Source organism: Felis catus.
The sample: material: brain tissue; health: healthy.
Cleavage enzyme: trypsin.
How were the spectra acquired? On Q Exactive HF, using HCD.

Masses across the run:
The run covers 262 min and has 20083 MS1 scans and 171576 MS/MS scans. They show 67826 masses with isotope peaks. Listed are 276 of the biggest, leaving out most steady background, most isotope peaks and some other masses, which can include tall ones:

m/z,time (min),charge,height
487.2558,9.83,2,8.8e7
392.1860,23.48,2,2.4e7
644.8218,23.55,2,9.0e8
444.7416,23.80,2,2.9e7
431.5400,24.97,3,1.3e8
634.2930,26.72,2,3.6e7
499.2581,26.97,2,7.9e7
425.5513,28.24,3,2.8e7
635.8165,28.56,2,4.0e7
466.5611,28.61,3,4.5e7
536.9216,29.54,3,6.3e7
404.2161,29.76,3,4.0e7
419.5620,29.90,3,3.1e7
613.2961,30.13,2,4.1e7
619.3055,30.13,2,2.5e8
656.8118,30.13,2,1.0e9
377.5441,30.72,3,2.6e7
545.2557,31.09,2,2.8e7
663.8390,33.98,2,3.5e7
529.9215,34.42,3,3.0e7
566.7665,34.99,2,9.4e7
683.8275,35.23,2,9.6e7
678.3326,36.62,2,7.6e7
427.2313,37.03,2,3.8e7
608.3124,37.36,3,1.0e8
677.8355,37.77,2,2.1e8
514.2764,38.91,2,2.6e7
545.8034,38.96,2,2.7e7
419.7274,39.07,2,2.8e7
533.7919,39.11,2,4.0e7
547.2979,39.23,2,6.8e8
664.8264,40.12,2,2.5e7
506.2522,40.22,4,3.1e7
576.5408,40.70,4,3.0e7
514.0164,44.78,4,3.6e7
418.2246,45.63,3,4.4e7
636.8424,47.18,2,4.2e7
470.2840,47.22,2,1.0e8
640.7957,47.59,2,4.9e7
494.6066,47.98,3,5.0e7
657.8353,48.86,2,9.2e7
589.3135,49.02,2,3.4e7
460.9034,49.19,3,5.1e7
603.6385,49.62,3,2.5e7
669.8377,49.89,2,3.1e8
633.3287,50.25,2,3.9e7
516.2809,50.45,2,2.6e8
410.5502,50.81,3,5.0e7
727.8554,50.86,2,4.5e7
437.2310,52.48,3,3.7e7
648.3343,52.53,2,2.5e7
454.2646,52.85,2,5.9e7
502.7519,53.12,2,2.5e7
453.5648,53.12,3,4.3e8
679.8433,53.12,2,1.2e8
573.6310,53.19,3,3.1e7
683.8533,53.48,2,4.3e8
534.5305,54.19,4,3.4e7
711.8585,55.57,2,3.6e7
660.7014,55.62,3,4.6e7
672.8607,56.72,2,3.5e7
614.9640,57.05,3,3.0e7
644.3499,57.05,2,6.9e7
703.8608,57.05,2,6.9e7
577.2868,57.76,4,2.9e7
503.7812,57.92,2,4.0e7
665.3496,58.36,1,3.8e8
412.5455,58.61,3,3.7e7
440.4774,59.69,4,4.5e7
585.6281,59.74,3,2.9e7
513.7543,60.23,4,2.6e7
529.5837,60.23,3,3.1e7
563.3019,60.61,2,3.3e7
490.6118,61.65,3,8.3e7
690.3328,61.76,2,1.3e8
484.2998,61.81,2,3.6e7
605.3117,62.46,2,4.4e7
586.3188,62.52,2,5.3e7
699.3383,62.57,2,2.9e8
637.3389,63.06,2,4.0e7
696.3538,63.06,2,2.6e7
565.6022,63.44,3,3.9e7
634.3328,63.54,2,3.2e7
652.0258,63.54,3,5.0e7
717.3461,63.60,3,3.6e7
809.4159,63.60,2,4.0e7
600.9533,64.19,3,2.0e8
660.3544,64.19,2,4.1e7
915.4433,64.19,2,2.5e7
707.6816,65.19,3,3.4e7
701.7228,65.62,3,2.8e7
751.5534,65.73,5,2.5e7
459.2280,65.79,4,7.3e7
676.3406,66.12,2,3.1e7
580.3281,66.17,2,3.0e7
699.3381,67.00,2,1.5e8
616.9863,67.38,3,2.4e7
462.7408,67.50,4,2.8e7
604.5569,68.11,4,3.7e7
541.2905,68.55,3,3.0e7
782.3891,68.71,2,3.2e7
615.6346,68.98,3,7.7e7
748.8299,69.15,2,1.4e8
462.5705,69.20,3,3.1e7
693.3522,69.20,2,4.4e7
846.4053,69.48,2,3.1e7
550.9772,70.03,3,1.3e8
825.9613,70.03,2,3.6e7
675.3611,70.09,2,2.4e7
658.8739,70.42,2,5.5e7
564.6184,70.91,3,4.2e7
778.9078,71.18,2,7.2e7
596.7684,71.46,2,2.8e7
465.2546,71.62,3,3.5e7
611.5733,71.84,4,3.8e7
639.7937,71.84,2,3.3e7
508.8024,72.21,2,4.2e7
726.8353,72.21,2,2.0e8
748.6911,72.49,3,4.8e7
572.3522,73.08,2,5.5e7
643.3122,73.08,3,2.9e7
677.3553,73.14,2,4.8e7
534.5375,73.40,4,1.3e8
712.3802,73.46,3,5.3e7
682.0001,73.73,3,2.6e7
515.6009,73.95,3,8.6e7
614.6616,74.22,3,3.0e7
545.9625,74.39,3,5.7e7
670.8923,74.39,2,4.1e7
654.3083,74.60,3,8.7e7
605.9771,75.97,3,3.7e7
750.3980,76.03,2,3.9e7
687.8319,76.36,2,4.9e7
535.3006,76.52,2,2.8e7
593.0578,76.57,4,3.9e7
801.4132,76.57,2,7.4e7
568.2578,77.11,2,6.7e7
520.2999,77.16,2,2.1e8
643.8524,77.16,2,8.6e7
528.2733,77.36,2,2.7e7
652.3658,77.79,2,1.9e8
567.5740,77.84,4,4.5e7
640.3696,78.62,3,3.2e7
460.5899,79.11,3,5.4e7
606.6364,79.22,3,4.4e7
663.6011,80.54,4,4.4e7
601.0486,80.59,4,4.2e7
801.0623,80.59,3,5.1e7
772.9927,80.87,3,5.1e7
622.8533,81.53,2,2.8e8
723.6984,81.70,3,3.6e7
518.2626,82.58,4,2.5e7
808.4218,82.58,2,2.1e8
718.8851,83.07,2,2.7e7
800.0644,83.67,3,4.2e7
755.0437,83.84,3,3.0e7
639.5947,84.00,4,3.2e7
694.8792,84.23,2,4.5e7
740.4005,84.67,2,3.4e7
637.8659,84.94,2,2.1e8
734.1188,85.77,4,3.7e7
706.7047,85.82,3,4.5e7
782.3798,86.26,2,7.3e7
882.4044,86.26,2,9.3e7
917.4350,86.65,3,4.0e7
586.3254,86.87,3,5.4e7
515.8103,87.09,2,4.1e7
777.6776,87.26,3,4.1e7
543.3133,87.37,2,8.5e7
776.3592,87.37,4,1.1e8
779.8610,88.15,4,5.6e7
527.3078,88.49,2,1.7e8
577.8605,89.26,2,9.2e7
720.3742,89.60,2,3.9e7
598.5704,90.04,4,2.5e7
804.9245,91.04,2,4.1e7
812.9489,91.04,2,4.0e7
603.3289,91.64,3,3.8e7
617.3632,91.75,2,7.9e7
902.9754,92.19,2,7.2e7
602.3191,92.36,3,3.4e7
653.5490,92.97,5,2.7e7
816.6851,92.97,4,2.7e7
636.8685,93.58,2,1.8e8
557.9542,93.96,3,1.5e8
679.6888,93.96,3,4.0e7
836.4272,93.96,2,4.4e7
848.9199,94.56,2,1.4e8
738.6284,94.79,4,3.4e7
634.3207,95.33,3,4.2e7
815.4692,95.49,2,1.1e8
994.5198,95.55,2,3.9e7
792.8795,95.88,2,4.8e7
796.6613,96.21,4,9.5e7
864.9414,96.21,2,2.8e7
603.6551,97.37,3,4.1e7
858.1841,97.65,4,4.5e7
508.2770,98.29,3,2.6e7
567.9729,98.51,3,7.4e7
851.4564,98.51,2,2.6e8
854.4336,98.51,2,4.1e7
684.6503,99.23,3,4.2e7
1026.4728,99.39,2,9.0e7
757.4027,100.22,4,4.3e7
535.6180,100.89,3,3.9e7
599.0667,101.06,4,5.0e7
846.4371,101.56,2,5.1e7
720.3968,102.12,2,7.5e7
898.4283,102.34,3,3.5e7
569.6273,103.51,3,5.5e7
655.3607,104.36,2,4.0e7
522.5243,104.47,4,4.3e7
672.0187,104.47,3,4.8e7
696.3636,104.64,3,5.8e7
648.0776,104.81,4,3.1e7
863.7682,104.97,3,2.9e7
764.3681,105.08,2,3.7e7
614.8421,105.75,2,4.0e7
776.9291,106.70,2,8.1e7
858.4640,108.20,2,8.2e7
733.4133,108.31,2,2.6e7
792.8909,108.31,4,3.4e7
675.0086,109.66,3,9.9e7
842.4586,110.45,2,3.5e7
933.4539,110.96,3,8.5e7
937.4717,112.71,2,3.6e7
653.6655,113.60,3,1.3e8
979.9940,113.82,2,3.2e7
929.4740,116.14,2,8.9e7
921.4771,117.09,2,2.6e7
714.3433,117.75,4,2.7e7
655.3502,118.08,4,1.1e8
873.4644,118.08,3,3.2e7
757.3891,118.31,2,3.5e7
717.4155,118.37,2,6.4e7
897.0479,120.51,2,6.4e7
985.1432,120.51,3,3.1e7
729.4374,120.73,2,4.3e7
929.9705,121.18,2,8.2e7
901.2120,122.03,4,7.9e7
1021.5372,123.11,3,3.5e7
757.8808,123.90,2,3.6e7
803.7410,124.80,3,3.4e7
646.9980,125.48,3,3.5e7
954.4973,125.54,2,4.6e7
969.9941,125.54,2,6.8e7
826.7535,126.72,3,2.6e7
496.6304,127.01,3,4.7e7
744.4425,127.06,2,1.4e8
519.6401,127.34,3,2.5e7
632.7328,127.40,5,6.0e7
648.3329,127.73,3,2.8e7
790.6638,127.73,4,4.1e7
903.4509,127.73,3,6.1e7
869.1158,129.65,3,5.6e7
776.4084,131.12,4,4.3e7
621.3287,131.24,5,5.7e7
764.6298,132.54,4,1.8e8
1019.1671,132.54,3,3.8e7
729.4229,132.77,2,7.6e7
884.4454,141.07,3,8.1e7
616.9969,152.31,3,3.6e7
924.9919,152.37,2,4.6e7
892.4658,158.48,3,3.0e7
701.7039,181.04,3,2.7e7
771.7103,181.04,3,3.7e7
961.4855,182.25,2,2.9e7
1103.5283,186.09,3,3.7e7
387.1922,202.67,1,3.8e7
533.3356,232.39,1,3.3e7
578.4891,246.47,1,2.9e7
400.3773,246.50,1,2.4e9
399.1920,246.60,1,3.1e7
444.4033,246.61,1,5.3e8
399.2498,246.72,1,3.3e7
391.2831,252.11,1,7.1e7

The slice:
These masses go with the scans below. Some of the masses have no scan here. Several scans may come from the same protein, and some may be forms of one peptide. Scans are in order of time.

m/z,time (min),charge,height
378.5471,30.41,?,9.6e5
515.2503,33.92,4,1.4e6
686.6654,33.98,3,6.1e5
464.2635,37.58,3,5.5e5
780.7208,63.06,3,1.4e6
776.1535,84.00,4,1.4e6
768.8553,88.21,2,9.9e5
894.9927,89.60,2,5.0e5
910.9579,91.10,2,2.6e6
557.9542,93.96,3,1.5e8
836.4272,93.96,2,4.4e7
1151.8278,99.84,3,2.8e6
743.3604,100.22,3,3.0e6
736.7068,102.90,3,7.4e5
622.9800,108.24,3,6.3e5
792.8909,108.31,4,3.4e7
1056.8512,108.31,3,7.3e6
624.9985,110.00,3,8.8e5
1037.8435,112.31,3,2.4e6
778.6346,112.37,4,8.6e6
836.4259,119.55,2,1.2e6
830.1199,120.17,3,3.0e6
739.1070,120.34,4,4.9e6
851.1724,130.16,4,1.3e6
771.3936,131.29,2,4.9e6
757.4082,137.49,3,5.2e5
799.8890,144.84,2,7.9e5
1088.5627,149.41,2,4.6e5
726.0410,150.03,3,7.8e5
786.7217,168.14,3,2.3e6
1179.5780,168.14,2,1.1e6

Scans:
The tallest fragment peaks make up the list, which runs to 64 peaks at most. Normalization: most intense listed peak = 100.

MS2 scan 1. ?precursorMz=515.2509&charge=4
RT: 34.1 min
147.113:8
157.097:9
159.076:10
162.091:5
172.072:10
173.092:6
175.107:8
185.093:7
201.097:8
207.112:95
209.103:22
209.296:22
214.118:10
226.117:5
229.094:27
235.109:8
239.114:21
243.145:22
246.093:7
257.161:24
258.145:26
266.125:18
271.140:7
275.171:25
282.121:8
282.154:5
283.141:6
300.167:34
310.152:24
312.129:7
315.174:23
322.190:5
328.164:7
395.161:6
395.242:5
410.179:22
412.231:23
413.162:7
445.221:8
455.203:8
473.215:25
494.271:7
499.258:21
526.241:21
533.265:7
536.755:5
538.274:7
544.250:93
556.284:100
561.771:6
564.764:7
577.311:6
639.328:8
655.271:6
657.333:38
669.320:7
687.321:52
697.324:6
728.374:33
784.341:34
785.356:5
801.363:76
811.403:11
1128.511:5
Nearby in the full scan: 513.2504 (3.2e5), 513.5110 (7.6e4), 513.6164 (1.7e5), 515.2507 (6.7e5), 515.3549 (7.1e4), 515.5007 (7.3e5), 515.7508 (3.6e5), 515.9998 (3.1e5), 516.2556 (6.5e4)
Putative peptide: SFTHAIATTGGGGVNMGSHQK, 99%
From: Class II aldolase/adducin N-terminal domain-containing protein (ADD3, A0ABI7W459)
Peaks accounted for: 147.113 -> y1; 275.171 -> y2; 412.231 -> y3; 499.258 -> y4; 556.284 -> y5; 687.321 -> y6; 801.363 -> y7; 1128.511 -> y12; 564.764 -> y12^2; 235.109 -> b2; 473.215 -> b4; 544.250 -> b5; 657.333 -> b6; 728.374 -> b7; 257.161 -> y2-H2O; 258.145 -> y2-NH3; 538.274 -> y5-H2O; 669.320 -> y6-H2O; 784.341 -> y7-NH3; 455.203 -> b4-H2O; 526.241 -> b5-H2O; 639.328 -> b6-H2O; 811.403 -> b8-H2O; 207.112 -> a2; 445.221 -> a4; 157.097 -> int(GV); 159.076 -> int(TG); 172.072 -> int(GGG); 173.092 -> int(AT); 209.103 -> int(HA); 214.118 -> int(VN); 229.094 -> int(GGGG); 239.114 -> int(TH); 266.125 -> int(HQ); 271.140 -> int(GVN); 282.121 -> int(GSH); 310.152 -> int(THA); 322.190 -> int(HAI); 328.164 -> int(GGVN); 410.179 -> int(GSHQ); 413.162 -> int(MGSH)

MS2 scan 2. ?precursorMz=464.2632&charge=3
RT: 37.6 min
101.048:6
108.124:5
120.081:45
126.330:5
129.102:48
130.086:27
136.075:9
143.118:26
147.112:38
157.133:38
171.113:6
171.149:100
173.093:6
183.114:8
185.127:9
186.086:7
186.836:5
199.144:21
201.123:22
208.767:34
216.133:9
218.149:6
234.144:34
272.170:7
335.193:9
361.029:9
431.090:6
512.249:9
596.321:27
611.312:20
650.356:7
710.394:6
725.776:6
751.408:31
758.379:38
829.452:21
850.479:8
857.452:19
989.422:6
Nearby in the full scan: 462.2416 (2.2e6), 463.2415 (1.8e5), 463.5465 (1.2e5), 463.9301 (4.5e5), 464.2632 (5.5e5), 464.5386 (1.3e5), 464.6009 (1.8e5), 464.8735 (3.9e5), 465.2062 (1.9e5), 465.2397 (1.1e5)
Putative peptide: VVPREEVFVTSK via the M+1 peak, 90%
From: Aldo-keto reductase family 1 member A1 (AKR1A1, A0ABI8A0B5)
Peaks accounted for: 147.112 -> y1; 234.144 -> y2; 335.193 -> y3; 596.321 -> y10^2; 199.144 -> b2; 129.102 -> y1-H2O; 130.086 -> y1-NH3; 216.133 -> y2-H2O; 171.149 -> a2; 183.114 -> int(VT-H2O); 201.123 -> int(VT); 512.249 -> int(PREE); 611.312 -> int(PREEV); 758.379 -> int(PREEVF); 120.081 -> F immonium

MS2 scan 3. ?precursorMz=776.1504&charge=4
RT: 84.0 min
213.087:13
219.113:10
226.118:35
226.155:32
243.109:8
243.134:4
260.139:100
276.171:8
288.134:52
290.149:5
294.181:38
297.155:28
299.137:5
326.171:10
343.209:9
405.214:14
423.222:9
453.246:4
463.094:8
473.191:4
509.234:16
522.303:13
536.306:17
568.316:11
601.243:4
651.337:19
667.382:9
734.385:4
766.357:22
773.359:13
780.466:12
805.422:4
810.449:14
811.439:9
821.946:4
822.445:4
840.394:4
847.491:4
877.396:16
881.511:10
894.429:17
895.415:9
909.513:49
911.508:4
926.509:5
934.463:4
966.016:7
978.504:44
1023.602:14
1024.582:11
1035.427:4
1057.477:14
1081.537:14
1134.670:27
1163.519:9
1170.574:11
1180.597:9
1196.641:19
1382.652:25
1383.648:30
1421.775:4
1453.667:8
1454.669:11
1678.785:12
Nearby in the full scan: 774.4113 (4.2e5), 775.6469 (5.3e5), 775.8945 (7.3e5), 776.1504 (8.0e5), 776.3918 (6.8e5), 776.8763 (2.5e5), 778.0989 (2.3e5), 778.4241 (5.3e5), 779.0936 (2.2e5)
Putative peptide: TWVSRPQVLEPKPQAPDLYQDDLEFK via the M+2 peak, 75%; else TWVSRPQVLEPKPQ[Deamidated]APDLYQDDLEFK via the M+1 peak, 20%
A deamidated peptide is hard to tell from a heavier isotope of the unmodified one.
From: Septin 4 (A0ABI7ZRM9)
Peaks accounted for (top candidate): 294.181 -> y2; 423.222 -> y3; 536.306 -> y4; 651.337 -> y5; 326.171 -> y5^2; 766.357 -> y6; 894.429 -> y7; 1057.477 -> y8; 1170.574 -> y9; 1382.652 -> y11; 1453.667 -> y12; 1678.785 -> y14; 288.134 -> b2; 1196.641 -> b10; 1421.775 -> b12; 276.171 -> y2-H2O; 405.214 -> y3-H2O; 877.396 -> y7-NH3; 260.139 -> a2; 213.087 -> int(PD); 226.118 -> int(PQ); 226.155 -> int(PK); 243.134 -> int(LE); 297.155 -> int(PQA); 343.209 -> int(VSR); 509.234 -> int(PQAPD); 522.303 -> int(PKPQA); 1383.648 -> y11 M+1; 1454.669 -> y12 M+1

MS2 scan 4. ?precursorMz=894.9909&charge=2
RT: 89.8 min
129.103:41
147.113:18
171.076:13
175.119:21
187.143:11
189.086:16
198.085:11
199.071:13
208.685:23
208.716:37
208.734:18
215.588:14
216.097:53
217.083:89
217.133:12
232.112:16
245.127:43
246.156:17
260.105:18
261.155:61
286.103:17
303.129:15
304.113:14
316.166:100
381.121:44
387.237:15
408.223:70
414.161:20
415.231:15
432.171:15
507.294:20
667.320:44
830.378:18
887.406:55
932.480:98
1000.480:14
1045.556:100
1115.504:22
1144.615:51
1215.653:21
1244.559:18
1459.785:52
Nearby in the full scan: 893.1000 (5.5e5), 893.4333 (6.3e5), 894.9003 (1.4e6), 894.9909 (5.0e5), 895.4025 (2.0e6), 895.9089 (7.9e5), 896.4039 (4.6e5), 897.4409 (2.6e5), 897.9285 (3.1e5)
Putative peptide: ESIPFAVIGSNTVVEAR, 90%
From: Septin 4 (A0ABI7ZRM9)
Peaks accounted for: 175.119 -> y1; 246.156 -> y2; 932.480 -> y9; 1045.556 -> y10; 1144.615 -> y11; 1215.653 -> y12; 1459.785 -> y14; 217.083 -> b2; 199.071 -> b2-H2O; 189.086 -> a2; 303.129 -> int(SNT); 316.166 -> int(PFA); 415.231 -> int(PFAV)

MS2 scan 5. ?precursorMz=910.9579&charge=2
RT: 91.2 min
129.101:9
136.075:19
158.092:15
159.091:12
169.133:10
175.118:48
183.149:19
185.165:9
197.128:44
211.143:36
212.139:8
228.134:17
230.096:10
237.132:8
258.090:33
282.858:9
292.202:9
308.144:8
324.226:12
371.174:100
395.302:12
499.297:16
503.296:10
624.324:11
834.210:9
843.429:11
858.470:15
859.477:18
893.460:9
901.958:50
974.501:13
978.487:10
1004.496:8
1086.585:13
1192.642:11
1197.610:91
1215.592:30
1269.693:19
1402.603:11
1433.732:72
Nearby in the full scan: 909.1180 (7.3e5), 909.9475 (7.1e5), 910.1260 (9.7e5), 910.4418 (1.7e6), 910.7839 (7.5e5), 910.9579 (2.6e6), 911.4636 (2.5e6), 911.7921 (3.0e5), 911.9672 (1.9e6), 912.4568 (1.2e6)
Putative peptide: C[Carbamidomethyl]PLPRPWALTFSYGR, 90%
From: Fructose-bisphosphate aldolase (ALDOC, A0ABI7ZFD5)
Peaks accounted for: 175.118 -> y1; 843.429 -> y7; 1197.610 -> y10; 258.090 -> b2; 371.174 -> b3; 624.324 -> b5; 978.487 -> b8; 1192.642 -> b10; 158.092 -> y1-NH3; 1433.732 -> y12-NH3; 230.096 -> a2; 901.958 -> parent-H2O^2; 183.149 -> int(PL-CO); 211.143 -> int(PL); 136.075 -> Y immonium; 159.091 -> W immonium

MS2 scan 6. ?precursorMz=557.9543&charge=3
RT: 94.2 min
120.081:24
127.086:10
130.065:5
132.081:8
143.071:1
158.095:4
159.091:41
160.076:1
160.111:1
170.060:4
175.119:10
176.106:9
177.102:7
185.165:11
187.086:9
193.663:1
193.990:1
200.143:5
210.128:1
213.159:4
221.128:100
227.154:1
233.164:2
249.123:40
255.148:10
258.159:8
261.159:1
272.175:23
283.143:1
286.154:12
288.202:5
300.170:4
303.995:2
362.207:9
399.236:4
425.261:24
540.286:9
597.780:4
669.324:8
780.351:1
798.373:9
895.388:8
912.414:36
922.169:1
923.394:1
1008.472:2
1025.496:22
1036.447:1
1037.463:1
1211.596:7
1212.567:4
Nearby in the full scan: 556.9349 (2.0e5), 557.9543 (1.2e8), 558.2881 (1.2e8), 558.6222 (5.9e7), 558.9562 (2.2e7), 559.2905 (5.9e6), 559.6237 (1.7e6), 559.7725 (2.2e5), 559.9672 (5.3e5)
Putative peptide: TFLVWINEEDHLR, 99%
From: Creatine kinase B-type (CKB, A0ABI7XBY7)
Peaks accounted for: 175.119 -> y1; 288.202 -> y2; 425.261 -> y3; 540.286 -> y4; 669.324 -> y5; 798.373 -> y6; 912.414 -> y7; 1025.496 -> y8; 249.123 -> b2; 362.207 -> b3; 895.388 -> y7-NH3; 1008.472 -> y8-NH3; 597.780 -> y9-NH3^2; 221.128 -> a2; 185.165 -> int(LV-CO); 213.159 -> int(LV); 233.164 -> int(FL-CO); 258.159 -> int(VW-CO); 261.159 -> int(FL); 272.175 -> int(WI-CO); 286.154 -> int(VW); 300.170 -> int(WI); 399.236 -> int(LVW); 120.081 -> F immonium; 159.091 -> W immonium

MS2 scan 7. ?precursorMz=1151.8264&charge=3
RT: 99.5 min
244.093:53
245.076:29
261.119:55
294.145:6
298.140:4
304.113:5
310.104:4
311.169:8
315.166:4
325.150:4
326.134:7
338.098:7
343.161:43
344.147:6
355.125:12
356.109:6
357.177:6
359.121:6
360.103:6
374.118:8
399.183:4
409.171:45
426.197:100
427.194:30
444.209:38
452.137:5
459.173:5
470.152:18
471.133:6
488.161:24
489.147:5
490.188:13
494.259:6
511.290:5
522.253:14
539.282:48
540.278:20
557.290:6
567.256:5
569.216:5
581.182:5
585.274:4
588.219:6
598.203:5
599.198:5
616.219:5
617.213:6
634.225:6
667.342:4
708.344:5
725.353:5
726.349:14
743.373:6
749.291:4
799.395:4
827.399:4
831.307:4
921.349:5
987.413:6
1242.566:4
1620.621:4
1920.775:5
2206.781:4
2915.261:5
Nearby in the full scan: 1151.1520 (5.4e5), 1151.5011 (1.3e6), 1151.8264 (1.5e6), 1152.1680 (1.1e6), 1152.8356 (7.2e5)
Putative peptide: unknown

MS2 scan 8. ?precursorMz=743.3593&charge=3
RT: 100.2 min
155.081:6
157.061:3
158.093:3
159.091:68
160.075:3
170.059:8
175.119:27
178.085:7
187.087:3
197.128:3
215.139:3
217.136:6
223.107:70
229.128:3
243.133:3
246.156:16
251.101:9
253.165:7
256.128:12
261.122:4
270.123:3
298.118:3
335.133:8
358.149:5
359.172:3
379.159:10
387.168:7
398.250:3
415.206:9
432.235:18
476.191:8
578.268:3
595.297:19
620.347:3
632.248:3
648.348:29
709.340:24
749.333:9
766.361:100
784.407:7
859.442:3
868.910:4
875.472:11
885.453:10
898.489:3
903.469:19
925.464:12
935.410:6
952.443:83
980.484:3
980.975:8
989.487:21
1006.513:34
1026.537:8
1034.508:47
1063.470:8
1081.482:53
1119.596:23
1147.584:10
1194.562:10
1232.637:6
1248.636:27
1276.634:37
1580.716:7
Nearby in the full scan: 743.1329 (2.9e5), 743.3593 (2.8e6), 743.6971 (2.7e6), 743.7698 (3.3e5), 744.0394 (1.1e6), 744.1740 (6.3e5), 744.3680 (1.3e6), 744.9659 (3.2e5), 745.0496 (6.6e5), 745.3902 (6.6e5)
Putative peptide: SYQLRPGTMIEWGNYWAR, 99%
From: NIPSNAP domain-containing protein (NIPSNAP2, A0ABI7XNY6)
Peaks accounted for: 175.119 -> y1; 246.156 -> y2; 432.235 -> y3; 595.297 -> y4; 709.340 -> y5; 766.361 -> y6; 952.443 -> y7; 1081.482 -> y8; 1194.562 -> y9; 1580.716 -> y13; 868.910 -> y14^2; 925.464 -> y15^2; 989.487 -> y16^2; 251.101 -> b2; 379.159 -> b3; 648.348 -> b5; 903.469 -> b8; 1034.508 -> b9; 1147.584 -> b10; 1276.634 -> b11; 158.093 -> y1-NH3; 229.128 -> y2-NH3; 415.206 -> y3-NH3; 578.268 -> y4-NH3; 749.333 -> y6-NH3; 935.410 -> y7-NH3; 1063.470 -> y8-H2O; 980.484 -> y16-H2O^2; 980.975 -> y16-NH3^2; 784.407 -> b7-H2O; 885.453 -> b8-H2O; 223.107 -> a2; 620.347 -> a5; 875.472 -> a8; 1006.513 -> a9; 1119.596 -> a10; 1248.636 -> a11; 155.081 -> int(PG); 215.139 -> int(IE-CO); 243.133 -> int(IE); 256.128 -> int(PGT); 335.133 -> int(GNY); 358.149 -> int(WGN); 387.168 -> int(PGTM); 398.250 -> int(QLR); 159.091 -> W immonium

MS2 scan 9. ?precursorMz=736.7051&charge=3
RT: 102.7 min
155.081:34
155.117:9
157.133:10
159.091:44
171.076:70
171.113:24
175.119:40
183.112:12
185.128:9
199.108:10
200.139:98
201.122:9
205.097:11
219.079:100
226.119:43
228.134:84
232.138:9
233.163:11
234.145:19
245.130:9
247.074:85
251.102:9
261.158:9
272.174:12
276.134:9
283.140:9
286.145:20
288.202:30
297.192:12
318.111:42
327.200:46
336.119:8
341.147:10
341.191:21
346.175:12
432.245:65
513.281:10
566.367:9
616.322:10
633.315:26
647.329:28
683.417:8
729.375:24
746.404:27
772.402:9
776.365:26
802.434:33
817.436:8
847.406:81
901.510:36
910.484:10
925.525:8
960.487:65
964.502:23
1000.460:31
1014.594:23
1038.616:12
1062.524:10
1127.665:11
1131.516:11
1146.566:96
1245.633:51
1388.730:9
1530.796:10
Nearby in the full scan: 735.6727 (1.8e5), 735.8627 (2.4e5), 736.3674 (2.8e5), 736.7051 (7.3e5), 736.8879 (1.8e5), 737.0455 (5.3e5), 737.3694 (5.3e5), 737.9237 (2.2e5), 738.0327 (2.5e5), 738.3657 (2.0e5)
Putative peptide: DMAAFNDRPIIFALSNPTSK, 99%
From: Malic enzyme (ME1, A0ABI7X4D0)
Peaks accounted for: 234.145 -> y2; 432.245 -> y4; 633.315 -> y6; 746.404 -> y7; 817.436 -> y8; 964.502 -> y9; 910.484 -> y16^2; 247.074 -> b2; 318.111 -> b3; 1131.516 -> b10; 729.375 -> y7-NH3; 219.079 -> a2

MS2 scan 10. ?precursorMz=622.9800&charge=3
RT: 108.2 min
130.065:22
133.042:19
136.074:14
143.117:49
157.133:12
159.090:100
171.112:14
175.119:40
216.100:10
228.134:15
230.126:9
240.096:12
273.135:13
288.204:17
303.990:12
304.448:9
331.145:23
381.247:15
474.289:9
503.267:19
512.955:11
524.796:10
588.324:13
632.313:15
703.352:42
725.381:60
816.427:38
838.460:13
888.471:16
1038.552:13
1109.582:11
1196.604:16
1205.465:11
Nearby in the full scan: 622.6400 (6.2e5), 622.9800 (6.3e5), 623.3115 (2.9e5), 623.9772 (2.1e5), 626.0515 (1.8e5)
Putative peptide: INWEQSAEAIHNWIR, 99%
From: 10-formyltetrahydrofolate dehydrogenase (ALDH1L1, A0ABI7XFW3)
Peaks accounted for: 175.119 -> y1; 288.204 -> y2; 474.289 -> y3; 588.324 -> y4; 725.381 -> y5; 838.460 -> y6; 1038.552 -> y8; 1109.582 -> y9; 1196.604 -> y10; 228.134 -> b2; 159.090 -> W immonium

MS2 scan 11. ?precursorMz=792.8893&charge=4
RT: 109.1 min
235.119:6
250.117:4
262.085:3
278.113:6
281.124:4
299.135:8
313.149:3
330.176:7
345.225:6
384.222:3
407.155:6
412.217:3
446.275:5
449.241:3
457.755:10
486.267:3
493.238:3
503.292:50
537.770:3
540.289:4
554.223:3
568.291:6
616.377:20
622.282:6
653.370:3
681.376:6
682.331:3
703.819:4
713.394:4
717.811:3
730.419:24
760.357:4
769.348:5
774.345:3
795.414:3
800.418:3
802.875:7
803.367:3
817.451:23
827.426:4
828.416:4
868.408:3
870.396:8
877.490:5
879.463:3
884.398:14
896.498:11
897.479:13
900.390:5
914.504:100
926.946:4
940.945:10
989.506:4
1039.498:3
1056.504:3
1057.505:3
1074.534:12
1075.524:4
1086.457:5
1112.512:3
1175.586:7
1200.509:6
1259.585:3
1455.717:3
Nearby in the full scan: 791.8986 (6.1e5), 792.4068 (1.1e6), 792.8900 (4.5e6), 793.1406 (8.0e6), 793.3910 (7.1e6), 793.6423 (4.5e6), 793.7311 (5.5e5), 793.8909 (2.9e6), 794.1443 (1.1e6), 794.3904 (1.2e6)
Putative peptide: SKNYEFMWNPHLGYILTC[Carbamidomethyl]PSNLGTGLR, 99%
From: Creatine kinase B-type (CKB, A0ABI7XBY7)
Peaks accounted for: 345.225 -> y3; 446.275 -> y4; 503.292 -> y5; 616.377 -> y6; 730.419 -> y7; 817.451 -> y8; 914.504 -> y9; 457.755 -> y9^2; 1074.534 -> y10; 537.770 -> y10^2; 1175.586 -> y11; 330.176 -> b3; 493.238 -> b4; 622.282 -> b5; 769.348 -> b6; 900.390 -> b7; 1086.457 -> b8; 1200.509 -> b9; 717.811 -> b11^2; 802.875 -> b13^2; 884.398 -> b14^2; 940.945 -> b15^2; 486.267 -> y5-NH3; 713.394 -> y7-NH3; 800.418 -> y8-NH3; 896.498 -> y9-H2O; 897.479 -> y9-NH3; 449.241 -> y9-NH3^2; 1057.505 -> y10-NH3; 313.149 -> b3-NH3; 1039.498 -> b17-NH3^2; 235.119 -> int(PH); 250.117 -> int(NY-CO); 262.085 -> int(TC[Carbamidomethyl]); 278.113 -> int(NY); 281.124 -> int(PSN-H2O); 299.135 -> int(PSN); 407.155 -> int(NYE); 412.217 -> int(PSNL); 554.223 -> int(NYEF); 568.291 -> int(PHLGY)

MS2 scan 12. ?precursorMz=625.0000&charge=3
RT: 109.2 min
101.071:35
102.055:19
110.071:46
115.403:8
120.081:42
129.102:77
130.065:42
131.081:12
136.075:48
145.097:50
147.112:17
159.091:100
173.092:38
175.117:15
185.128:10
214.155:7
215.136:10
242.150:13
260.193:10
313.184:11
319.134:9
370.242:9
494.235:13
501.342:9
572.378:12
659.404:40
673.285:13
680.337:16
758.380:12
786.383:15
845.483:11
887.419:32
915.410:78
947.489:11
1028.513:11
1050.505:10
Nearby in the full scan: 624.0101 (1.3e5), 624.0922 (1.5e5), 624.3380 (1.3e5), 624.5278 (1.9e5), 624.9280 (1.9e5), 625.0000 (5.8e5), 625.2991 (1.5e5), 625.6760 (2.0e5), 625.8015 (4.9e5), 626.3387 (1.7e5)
Putative peptide: GSGDREALELWSALQLK, 99%
From: protein-ribulosamine 3-kinase (FN3KRP, A0ABI7WIG1)
Peaks accounted for: 147.112 -> y1; 260.193 -> y2; 501.342 -> y4; 572.378 -> y5; 659.404 -> y6; 845.483 -> y7; 673.285 -> b7; 786.383 -> b8; 915.410 -> b9; 1028.513 -> b10; 129.102 -> y1-H2O; 370.242 -> y3-H2O; 758.380 -> a8; 887.419 -> a9; 313.184 -> int(ALQ); 101.071 -> Q immonium; 102.055 -> E immonium; 159.091 -> W immonium

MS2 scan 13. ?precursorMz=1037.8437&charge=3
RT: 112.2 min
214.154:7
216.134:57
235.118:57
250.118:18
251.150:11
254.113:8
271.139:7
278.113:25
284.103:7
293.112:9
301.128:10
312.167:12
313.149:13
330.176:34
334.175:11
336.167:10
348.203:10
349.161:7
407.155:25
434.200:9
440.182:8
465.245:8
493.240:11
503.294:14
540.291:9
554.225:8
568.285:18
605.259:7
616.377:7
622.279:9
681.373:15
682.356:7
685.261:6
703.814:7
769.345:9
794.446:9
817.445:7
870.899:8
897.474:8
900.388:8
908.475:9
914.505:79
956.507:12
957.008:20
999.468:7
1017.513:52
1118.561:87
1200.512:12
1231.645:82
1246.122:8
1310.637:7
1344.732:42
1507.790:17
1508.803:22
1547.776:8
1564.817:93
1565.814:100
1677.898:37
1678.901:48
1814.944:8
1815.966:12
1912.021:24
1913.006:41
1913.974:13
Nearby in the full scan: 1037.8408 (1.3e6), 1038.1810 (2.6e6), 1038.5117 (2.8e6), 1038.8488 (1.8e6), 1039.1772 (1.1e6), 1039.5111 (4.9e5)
Compared with scan 11, this peptide measures about 57.02 Da lighter. Recurring here: that scan's b5, b6, b7, b9, y5, y6, y8 and y9. Shifted by that mass: scan 11's y10 to 1017.513, y11 to 1118.561.
Putative peptide: SKNYEFMWNPHLGYILTCPSNLGTGLR, 99%
From: Creatine kinase B-type (CKB, A0ABI7XBY7)
Peaks accounted for: 503.294 -> y5; 616.377 -> y6; 817.445 -> y8; 914.505 -> y9; 1017.513 -> y10; 1118.561 -> y11; 1231.645 -> y12; 1344.732 -> y13; 1507.790 -> y14; 1564.817 -> y15; 1677.898 -> y16; 1814.944 -> y17; 1912.021 -> y18; 956.507 -> y18^2; 216.134 -> b2; 330.176 -> b3; 493.240 -> b4; 622.279 -> b5; 769.345 -> b6; 900.388 -> b7; 1200.512 -> b9; 897.474 -> y9-NH3; 1547.776 -> y15-NH3; 312.167 -> b3-H2O; 313.149 -> b3-NH3; 605.259 -> b5-NH3; 465.245 -> a4; 235.118 -> int(PH); 250.118 -> int(NY-CO); 251.150 -> int(HL); 278.113 -> int(NY); 293.112 -> int(YE); 301.128 -> int(WN); 334.175 -> int(LGY); 348.203 -> int(PHL); 349.161 -> int(NPH); 407.155 -> int(NYE); 440.182 -> int(YEF); 554.225 -> int(NYEF); 568.285 -> int(PHLGY); 681.373 -> int(PHLGYI); 957.008 -> y18^2 M+1; 1508.803 -> y14 M+1; 1565.814 -> y15 M+1; 1678.901 -> y16 M+1

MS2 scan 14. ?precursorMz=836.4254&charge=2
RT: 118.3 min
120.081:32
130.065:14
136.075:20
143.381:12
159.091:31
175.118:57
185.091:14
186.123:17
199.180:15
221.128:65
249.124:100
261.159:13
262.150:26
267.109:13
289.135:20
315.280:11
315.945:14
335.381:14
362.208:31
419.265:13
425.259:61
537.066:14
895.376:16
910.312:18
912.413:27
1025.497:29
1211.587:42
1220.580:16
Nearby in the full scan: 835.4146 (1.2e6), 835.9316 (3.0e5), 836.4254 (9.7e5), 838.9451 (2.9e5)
Same neutral mass as scan 6, in a different charge state, but 24 min later. The peaks in common include that scan's b2, b3, y1, y3, y7 and y8.
Putative peptide: TFLVWINEEDHLR, 99%
From: Creatine kinase B-type (CKB, A0ABI7XBY7)
Peaks accounted for: 175.118 -> y1; 425.259 -> y3; 912.413 -> y7; 1025.497 -> y8; 1211.587 -> y9; 249.124 -> b2; 362.208 -> b3; 895.376 -> y7-NH3; 221.128 -> a2; 261.159 -> int(FL); 120.081 -> F immonium; 159.091 -> W immonium

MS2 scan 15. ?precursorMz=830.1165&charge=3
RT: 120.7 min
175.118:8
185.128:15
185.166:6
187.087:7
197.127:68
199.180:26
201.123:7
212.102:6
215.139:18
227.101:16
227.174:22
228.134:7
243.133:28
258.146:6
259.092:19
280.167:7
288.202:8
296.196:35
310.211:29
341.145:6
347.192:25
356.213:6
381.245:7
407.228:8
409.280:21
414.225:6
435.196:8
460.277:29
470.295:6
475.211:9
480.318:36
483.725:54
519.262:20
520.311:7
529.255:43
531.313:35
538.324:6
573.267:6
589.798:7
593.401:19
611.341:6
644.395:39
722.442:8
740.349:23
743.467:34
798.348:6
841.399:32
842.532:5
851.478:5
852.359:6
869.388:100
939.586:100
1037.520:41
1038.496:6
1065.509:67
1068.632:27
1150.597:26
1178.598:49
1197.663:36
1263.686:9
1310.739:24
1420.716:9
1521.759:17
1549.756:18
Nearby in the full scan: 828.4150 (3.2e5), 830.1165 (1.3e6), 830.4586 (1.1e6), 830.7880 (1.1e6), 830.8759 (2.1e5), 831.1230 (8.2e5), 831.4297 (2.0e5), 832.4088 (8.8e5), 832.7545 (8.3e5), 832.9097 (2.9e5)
Putative peptide: AWRDPNEPVLLEEPVVLALAEK, 99%
From: Aldo-keto reductase family 1 member A1 (AKR1A1, A0ABI8A0B5)
Peaks accounted for: 347.192 -> y3; 460.277 -> y4; 531.313 -> y5; 644.395 -> y6; 743.467 -> y7; 842.532 -> y8; 939.586 -> y9; 470.295 -> y9^2; 1068.632 -> y10; 1197.663 -> y11; 1310.739 -> y12; 414.225 -> b3; 529.255 -> b4; 740.349 -> b6; 869.388 -> b7; 435.196 -> b7^2; 483.725 -> b8^2; 1065.509 -> b9; 1178.598 -> b10; 589.798 -> b10^2; 1420.716 -> b12; 1549.756 -> b13; 258.146 -> y2-H2O; 852.359 -> b7-NH3; 475.211 -> b8-NH3^2; 841.399 -> a7; 1037.520 -> a9; 1150.597 -> a10; 1521.759 -> a13; 185.128 -> int(LA); 197.127 -> int(PV); 199.180 -> int(LL-CO); 212.102 -> int(PN); 215.139 -> int(LE-CO); 227.101 -> int(EP); 227.174 -> int(LL); 243.133 -> int(LE); 259.092 -> int(EE); 296.196 -> int(PVV); 310.211 -> int(PVL); 341.145 -> int(PNE); 409.280 -> int(PVVL); 480.318 -> int(PVVLA); 593.401 -> int(PVVLAL)

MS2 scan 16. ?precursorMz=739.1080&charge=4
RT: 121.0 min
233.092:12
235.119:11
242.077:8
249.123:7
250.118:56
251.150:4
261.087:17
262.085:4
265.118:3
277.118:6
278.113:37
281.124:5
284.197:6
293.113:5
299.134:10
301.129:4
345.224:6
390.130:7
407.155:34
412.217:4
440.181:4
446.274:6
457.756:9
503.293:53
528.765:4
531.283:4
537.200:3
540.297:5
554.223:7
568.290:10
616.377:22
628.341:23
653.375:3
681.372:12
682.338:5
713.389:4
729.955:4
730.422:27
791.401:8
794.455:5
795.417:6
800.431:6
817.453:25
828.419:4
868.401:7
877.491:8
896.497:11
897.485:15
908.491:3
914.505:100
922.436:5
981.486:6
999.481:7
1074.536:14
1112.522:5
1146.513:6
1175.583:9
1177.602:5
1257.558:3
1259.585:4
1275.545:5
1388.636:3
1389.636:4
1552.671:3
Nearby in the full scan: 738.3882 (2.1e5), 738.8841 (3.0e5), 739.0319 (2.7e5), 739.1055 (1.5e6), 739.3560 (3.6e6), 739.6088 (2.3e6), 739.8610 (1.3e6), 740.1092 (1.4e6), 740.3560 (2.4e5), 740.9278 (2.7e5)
Relative to scan 13, this peptide measures about 158.11 Da lighter. Shared peaks include that scan's y5, y6, y8 and y9.
Putative peptide: NYEFMWNPHLGYILTC[Carbamidomethyl]PSNLGTGLR, 99%
From: Creatine kinase B-type (CKB, A0ABI7XBY7)
Peaks accounted for: 345.224 -> y3; 446.274 -> y4; 503.293 -> y5; 616.377 -> y6; 730.422 -> y7; 817.453 -> y8; 914.505 -> y9; 457.756 -> y9^2; 1074.536 -> y10; 1175.583 -> y11; 278.113 -> b2; 407.155 -> b3; 554.223 -> b4; 1552.671 -> b12; 713.389 -> y7-NH3; 800.431 -> y8-NH3; 896.497 -> y9-H2O; 897.485 -> y9-NH3; 528.765 -> y10-H2O^2; 261.087 -> b2-NH3; 390.130 -> b3-NH3; 537.200 -> b4-NH3; 250.118 -> a2; 235.119 -> int(PH); 249.123 -> int(EF-CO); 251.150 -> int(HL); 262.085 -> int(TC[Carbamidomethyl]); 265.118 -> int(YE-CO); 277.118 -> int(EF); 281.124 -> int(PSN-H2O); 293.113 -> int(YE); 299.134 -> int(PSN); 301.129 -> int(WN); 412.217 -> int(PSNL); 440.181 -> int(YEF); 568.290 -> int(PHLGY); 681.372 -> int(PHLGYI)

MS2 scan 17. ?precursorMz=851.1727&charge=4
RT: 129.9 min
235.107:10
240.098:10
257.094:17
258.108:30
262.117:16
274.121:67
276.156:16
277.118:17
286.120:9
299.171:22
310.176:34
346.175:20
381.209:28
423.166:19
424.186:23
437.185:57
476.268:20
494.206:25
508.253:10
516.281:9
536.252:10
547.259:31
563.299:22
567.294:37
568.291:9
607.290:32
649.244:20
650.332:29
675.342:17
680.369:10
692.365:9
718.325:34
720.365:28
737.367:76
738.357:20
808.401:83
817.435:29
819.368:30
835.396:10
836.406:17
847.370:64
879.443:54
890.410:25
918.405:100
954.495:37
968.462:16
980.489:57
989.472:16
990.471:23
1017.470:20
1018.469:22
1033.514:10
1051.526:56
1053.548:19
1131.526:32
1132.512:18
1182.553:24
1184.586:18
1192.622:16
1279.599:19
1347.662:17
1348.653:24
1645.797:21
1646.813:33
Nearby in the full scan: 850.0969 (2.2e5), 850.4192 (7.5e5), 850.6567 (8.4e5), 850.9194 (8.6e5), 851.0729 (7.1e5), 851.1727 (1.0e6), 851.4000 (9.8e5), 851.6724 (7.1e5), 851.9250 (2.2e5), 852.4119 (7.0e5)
Putative peptide: FRQDGNEAVGGFFSQIGQLYMVHHLWAYK via the M+3 peak, 80%; else FRQDGNEAVGGFFSQIGQ[Deamidated]LYMVHHLWAYK via the M+2 peak, 20%
A deamidated peptide is hard to tell from a heavier isotope of the unmodified one.
From: NIPSNAP domain-containing protein (NIPSNAP2, A0ABI7XNY6)
Peaks accounted for (top candidate): 310.176 -> y2; 381.209 -> y3; 567.294 -> y4; 680.369 -> y5; 817.435 -> y6; 954.495 -> y7; 1053.548 -> y8; 1184.586 -> y9; 1347.662 -> y10; 547.259 -> b4; 718.325 -> b6; 847.370 -> b7; 424.186 -> b7^2; 918.405 -> b8; 1017.470 -> b9; 1131.526 -> b11; 819.368 -> a7; 890.410 -> a8; 989.472 -> a9; 262.117 -> int(GGF); 299.171 -> int(QIG); 536.252 -> int(QLYM); 990.471 -> a9 M+1; 1018.469 -> b9 M+1

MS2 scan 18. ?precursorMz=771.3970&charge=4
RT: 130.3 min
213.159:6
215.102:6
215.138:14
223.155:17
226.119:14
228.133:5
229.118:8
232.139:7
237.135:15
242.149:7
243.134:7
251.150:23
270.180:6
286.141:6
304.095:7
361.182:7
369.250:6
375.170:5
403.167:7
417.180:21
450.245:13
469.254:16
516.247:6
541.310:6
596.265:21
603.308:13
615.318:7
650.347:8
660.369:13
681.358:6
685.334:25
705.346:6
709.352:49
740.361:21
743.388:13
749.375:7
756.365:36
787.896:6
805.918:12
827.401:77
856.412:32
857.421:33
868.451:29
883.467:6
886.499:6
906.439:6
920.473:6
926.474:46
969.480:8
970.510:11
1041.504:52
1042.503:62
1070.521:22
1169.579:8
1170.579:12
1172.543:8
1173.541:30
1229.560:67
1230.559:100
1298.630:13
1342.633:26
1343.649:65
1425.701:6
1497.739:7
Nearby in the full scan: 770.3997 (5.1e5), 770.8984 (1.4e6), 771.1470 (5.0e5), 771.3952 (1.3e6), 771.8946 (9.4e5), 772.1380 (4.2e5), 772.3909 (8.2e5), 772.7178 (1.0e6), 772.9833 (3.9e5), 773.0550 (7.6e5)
Putative peptide: HITDEIFLTTAEVIAQQ[Deamidated]VSDKHLEEGR via the M+2 peak, 70%; else HITDEIFLTTAEVIAQQVSDKHLEEGR via the M+3 peak, 10%; else HITDEIFLTTAEVIAQ[Deamidated]QVSDKHLEEGR via the M+2 peak, 5%
A deamidated peptide is hard to tell from a heavier isotope of the unmodified one.
From: Malic enzyme (ME1, A0ABI7X4D0)
Peaks accounted for (top candidate): 232.139 -> y2; 361.182 -> y3; 603.308 -> y5; 740.361 -> y6; 868.451 -> y7; 1070.521 -> y9; 1169.579 -> y10; 1298.630 -> y11; 1497.739 -> y13; 749.375 -> y13^2; 805.918 -> y14^2; 251.150 -> b2; 596.265 -> b5; 709.352 -> b6; 856.412 -> b7; 969.480 -> b26^3; 705.346 -> y12-NH3^2; 883.467 -> b16-NH3^2; 223.155 -> a2; 681.358 -> a6; 857.421 -> b7 M+1; 1170.579 -> y10 M+1

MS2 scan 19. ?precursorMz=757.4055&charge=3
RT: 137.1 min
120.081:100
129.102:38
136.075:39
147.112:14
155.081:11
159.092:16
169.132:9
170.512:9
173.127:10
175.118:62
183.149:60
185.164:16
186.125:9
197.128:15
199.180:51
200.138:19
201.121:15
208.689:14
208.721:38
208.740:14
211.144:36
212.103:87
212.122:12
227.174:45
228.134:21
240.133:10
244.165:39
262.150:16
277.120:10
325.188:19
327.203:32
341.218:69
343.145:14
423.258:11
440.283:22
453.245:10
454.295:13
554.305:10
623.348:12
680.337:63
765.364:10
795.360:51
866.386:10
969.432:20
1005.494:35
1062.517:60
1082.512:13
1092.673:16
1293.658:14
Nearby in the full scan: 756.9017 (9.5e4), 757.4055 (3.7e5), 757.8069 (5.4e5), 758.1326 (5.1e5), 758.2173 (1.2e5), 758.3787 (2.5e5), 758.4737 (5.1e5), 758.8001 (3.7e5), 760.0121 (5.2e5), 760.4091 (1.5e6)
Putative peptide: ILNLVLPNMSLGPIDSSMLSR, 90%
From: Serine aminopeptidase S33 domain-containing protein (MGLL, A0ABI7WSU9)
Peaks accounted for: 175.118 -> y1; 262.150 -> y2; 680.337 -> y6; 795.360 -> y7; 1005.494 -> y9; 1062.517 -> y10; 227.174 -> b2; 341.218 -> b3; 454.295 -> b4; 199.180 -> a2; 325.188 -> int(LPN); 327.203 -> int(NLV); 440.283 -> int(LNLV)

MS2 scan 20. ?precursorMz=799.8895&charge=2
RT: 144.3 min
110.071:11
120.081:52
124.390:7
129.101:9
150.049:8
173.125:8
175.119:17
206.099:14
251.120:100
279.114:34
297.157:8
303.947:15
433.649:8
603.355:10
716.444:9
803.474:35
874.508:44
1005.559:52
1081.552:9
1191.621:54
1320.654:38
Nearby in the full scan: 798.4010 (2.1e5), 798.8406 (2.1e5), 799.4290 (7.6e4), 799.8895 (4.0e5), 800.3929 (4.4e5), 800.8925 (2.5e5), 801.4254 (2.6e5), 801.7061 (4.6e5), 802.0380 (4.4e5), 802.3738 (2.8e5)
Putative peptide: MFEGEMASLMAILR, 99%
From: protein-ribulosamine 3-kinase (FN3KRP, A0ABI7WIG1)
Peaks accounted for: 175.119 -> y1; 603.355 -> y5; 716.444 -> y6; 803.474 -> y7; 874.508 -> y8; 1005.559 -> y9; 1191.621 -> y11; 1320.654 -> y12; 279.114 -> b2; 251.120 -> a2; 120.081 -> F immonium

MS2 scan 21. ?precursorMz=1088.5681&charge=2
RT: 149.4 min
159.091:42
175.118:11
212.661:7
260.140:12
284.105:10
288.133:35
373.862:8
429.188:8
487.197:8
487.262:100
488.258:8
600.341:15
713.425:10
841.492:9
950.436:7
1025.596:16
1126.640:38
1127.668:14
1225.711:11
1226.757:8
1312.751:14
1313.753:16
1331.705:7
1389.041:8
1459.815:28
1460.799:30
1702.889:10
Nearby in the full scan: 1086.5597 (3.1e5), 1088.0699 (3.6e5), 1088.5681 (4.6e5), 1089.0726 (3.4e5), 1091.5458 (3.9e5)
Putative peptide: TWWNQFSVTALQLLPTNR via the M+1 peak, 45%; else TWWN[Deamidated]QFSVTALQLLPTNR, 45%; else TWWNQ[Deamidated]FSVTALQLLPTNR, 10%
A deamidated peptide is hard to tell from a heavier isotope of the unmodified one.
From: Enoyl reductase (ER) domain-containing protein (VAT1, A0ABI7WPM1)
Peaks accounted for (top candidate): 175.118 -> y1; 487.262 -> y4; 600.341 -> y5; 713.425 -> y6; 841.492 -> y7; 1025.596 -> y9; 1126.640 -> y10; 1225.711 -> y11; 1312.751 -> y12; 1459.815 -> y13; 288.133 -> b2; 260.140 -> a2; 429.188 -> int(WNQ); 159.091 -> W immonium; 1313.753 -> y12 M+1

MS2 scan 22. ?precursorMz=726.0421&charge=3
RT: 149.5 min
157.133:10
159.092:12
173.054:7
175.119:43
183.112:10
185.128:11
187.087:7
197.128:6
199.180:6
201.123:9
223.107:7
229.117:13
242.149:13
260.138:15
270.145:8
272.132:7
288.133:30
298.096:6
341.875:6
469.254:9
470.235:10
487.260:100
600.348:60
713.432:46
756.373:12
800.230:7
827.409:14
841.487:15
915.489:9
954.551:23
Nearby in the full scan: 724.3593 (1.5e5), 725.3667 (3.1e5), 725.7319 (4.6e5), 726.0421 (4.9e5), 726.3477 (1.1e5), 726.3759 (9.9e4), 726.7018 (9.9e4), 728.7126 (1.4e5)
Putative peptide: TWWN[Deamidated]QFSVTALQLLPTNR, 60%; else TWWNQFSVTALQLLPTNR via the M+1 peak, 15%; else TWWNQ[Deamidated]FSVTALQLLPTNR, 15%
A deamidated peptide is hard to tell from a heavier isotope of the unmodified one.
From: Enoyl reductase (ER) domain-containing protein (VAT1, A0ABI7WPM1)
Peaks accounted for (top candidate): 175.119 -> y1; 487.260 -> y4; 600.348 -> y5; 713.432 -> y6; 841.487 -> y7; 288.133 -> b2; 272.132 -> y2-NH3; 469.254 -> y4-H2O; 470.235 -> y4-NH3; 260.138 -> a2; 157.133 -> int(AL-CO); 183.112 -> int(VT-H2O); 185.128 -> int(AL); 201.123 -> int(VT); 242.149 -> int(LQ); 159.092 -> W immonium

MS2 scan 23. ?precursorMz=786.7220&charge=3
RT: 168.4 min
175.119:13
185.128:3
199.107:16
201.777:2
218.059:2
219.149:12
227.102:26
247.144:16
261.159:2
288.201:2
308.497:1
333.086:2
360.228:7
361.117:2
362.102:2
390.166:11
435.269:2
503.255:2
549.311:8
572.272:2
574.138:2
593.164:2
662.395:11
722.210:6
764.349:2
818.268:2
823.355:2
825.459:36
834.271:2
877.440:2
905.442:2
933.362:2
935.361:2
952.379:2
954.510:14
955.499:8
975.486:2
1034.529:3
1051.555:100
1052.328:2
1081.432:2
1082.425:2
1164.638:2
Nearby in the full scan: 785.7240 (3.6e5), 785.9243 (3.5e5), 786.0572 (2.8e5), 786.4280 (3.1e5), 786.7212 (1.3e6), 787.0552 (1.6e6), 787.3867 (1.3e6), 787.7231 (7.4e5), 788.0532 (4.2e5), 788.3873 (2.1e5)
Putative peptide: VFIMDNCEELIPEYLNFIR, 99%
From: Heat shock protein 90 alpha family class A member 1 (HSP90AA1, A0ABI7XXT9)
Peaks accounted for: 175.119 -> y1; 288.201 -> y2; 435.269 -> y3; 549.311 -> y4; 662.395 -> y5; 825.459 -> y6; 954.510 -> y7; 1051.555 -> y8; 1164.638 -> y9; 247.144 -> b2; 360.228 -> b3; 823.355 -> b7; 952.379 -> b8; 1081.432 -> b9; 1034.529 -> y8-NH3; 935.361 -> b8-NH3; 219.149 -> a2; 199.107 -> int(PE-CO); 218.059 -> int(NC); 227.102 -> int(PE); 261.159 -> int(FI); 333.086 -> int(DNC); 361.117 -> int(MDN); 362.102 -> int(CEE); 390.166 -> int(PEY)

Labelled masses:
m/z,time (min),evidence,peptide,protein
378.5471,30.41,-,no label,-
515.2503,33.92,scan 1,SFTHAIATTGGGGVNMGSHQK,ADD3
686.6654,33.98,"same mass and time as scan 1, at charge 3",SFTHAIATTGGGGVNMGSHQK,ADD3
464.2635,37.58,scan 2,VVPREEVFVTSK via the M+1 peak,AKR1A1
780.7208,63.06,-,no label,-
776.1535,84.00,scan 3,TWVSRPQVLEPKPQAPDLYQDDLEFK via the M+2 peak (uncertain),Septin 4 (A0ABI7ZRM9)
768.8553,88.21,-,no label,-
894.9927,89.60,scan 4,ESIPFAVIGSNTVVEAR,Septin 4 (A0ABI7ZRM9)
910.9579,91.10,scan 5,C[Carbamidomethyl]PLPRPWALTFSYGR,ALDOC
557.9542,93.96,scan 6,TFLVWINEEDHLR,CKB
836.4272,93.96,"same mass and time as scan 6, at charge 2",TFLVWINEEDHLR,CKB
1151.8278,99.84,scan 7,no label,-
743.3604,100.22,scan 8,SYQLRPGTMIEWGNYWAR,NIPSNAP2
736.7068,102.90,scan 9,DMAAFNDRPIIFALSNPTSK,ME1
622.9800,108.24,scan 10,INWEQSAEAIHNWIR,ALDH1L1
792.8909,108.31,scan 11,SKNYEFMWNPHLGYILTC[Carbamidomethyl]PSNLGTGLR,CKB
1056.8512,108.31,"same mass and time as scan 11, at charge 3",SKNYEFMWNPHLGYILTC[Carbamidomethyl]PSNLGTGLR,CKB
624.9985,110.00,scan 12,GSGDREALELWSALQLK,FN3KRP
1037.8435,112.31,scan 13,SKNYEFMWNPHLGYILTCPSNLGTGLR,CKB
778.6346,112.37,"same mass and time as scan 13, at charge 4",SKNYEFMWNPHLGYILTCPSNLGTGLR,CKB
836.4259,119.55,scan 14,TFLVWINEEDHLR,CKB
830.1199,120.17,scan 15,AWRDPNEPVLLEEPVVLALAEK,AKR1A1
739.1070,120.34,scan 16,NYEFMWNPHLGYILTC[Carbamidomethyl]PSNLGTGLR,CKB
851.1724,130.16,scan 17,FRQDGNEAVGGFFSQIGQLYMVHHLWAYK via the M+3 peak (uncertain),NIPSNAP2
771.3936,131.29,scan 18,HITDEIFLTTAEVIAQQ[Deamidated]VSDKHLEEGR via the M+2 peak (uncertain),ME1
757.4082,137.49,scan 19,ILNLVLPNMSLGPIDSSMLSR,MGLL
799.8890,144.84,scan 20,MFEGEMASLMAILR,FN3KRP
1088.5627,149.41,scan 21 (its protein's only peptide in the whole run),TWWNQFSVTALQLLPTNR via the M+1 peak (uncertain),VAT1 (rests on one peptide)
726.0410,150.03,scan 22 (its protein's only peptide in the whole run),TWWN[Deamidated]QFSVTALQLLPTNR (uncertain),VAT1 (rests on one peptide)
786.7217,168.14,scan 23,VFIMDNCEELIPEYLNFIR,HSP90AA1
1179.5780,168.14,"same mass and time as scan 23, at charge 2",VFIMDNCEELIPEYLNFIR,HSP90AA1

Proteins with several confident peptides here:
- Scans 2 and 15: 2 peptides of Aldo-keto reductase family 1 member A1 (AKR1A1, A0ABI8A0B5). These scans cover residues 69-80 and 219-240 of its 325 residues.
- Scans 3 and 4: 2 peptides of Septin 4 (A0ABI7ZRM9). These scans cover residues 613-638 and 899-915 of its 1037 residues.
- Scans 6, 11, 13, 14 and 16: 3 peptides of Creatine kinase B-type (CKB, A0ABI7XBY7). These scans cover residues 307-319 and 349-375 of its 464 residues.
- Scans 8 and 17: 2 peptides of NIPSNAP domain-containing protein (NIPSNAP2, A0ABI7XNY6). These scans cover residues 191-208 and 212-240 of its 286 residues.
- Scans 9 and 18: 2 peptides of Malic enzyme (ME1, A0ABI7X4D0). These scans cover residues 393-412 and 472-498 of its 582 residues.
- Scans 12 and 20: 2 peptides of protein-ribulosamine 3-kinase (FN3KRP, A0ABI7WIG1). These scans cover residues 51-64 and 183-199 of its 309 residues.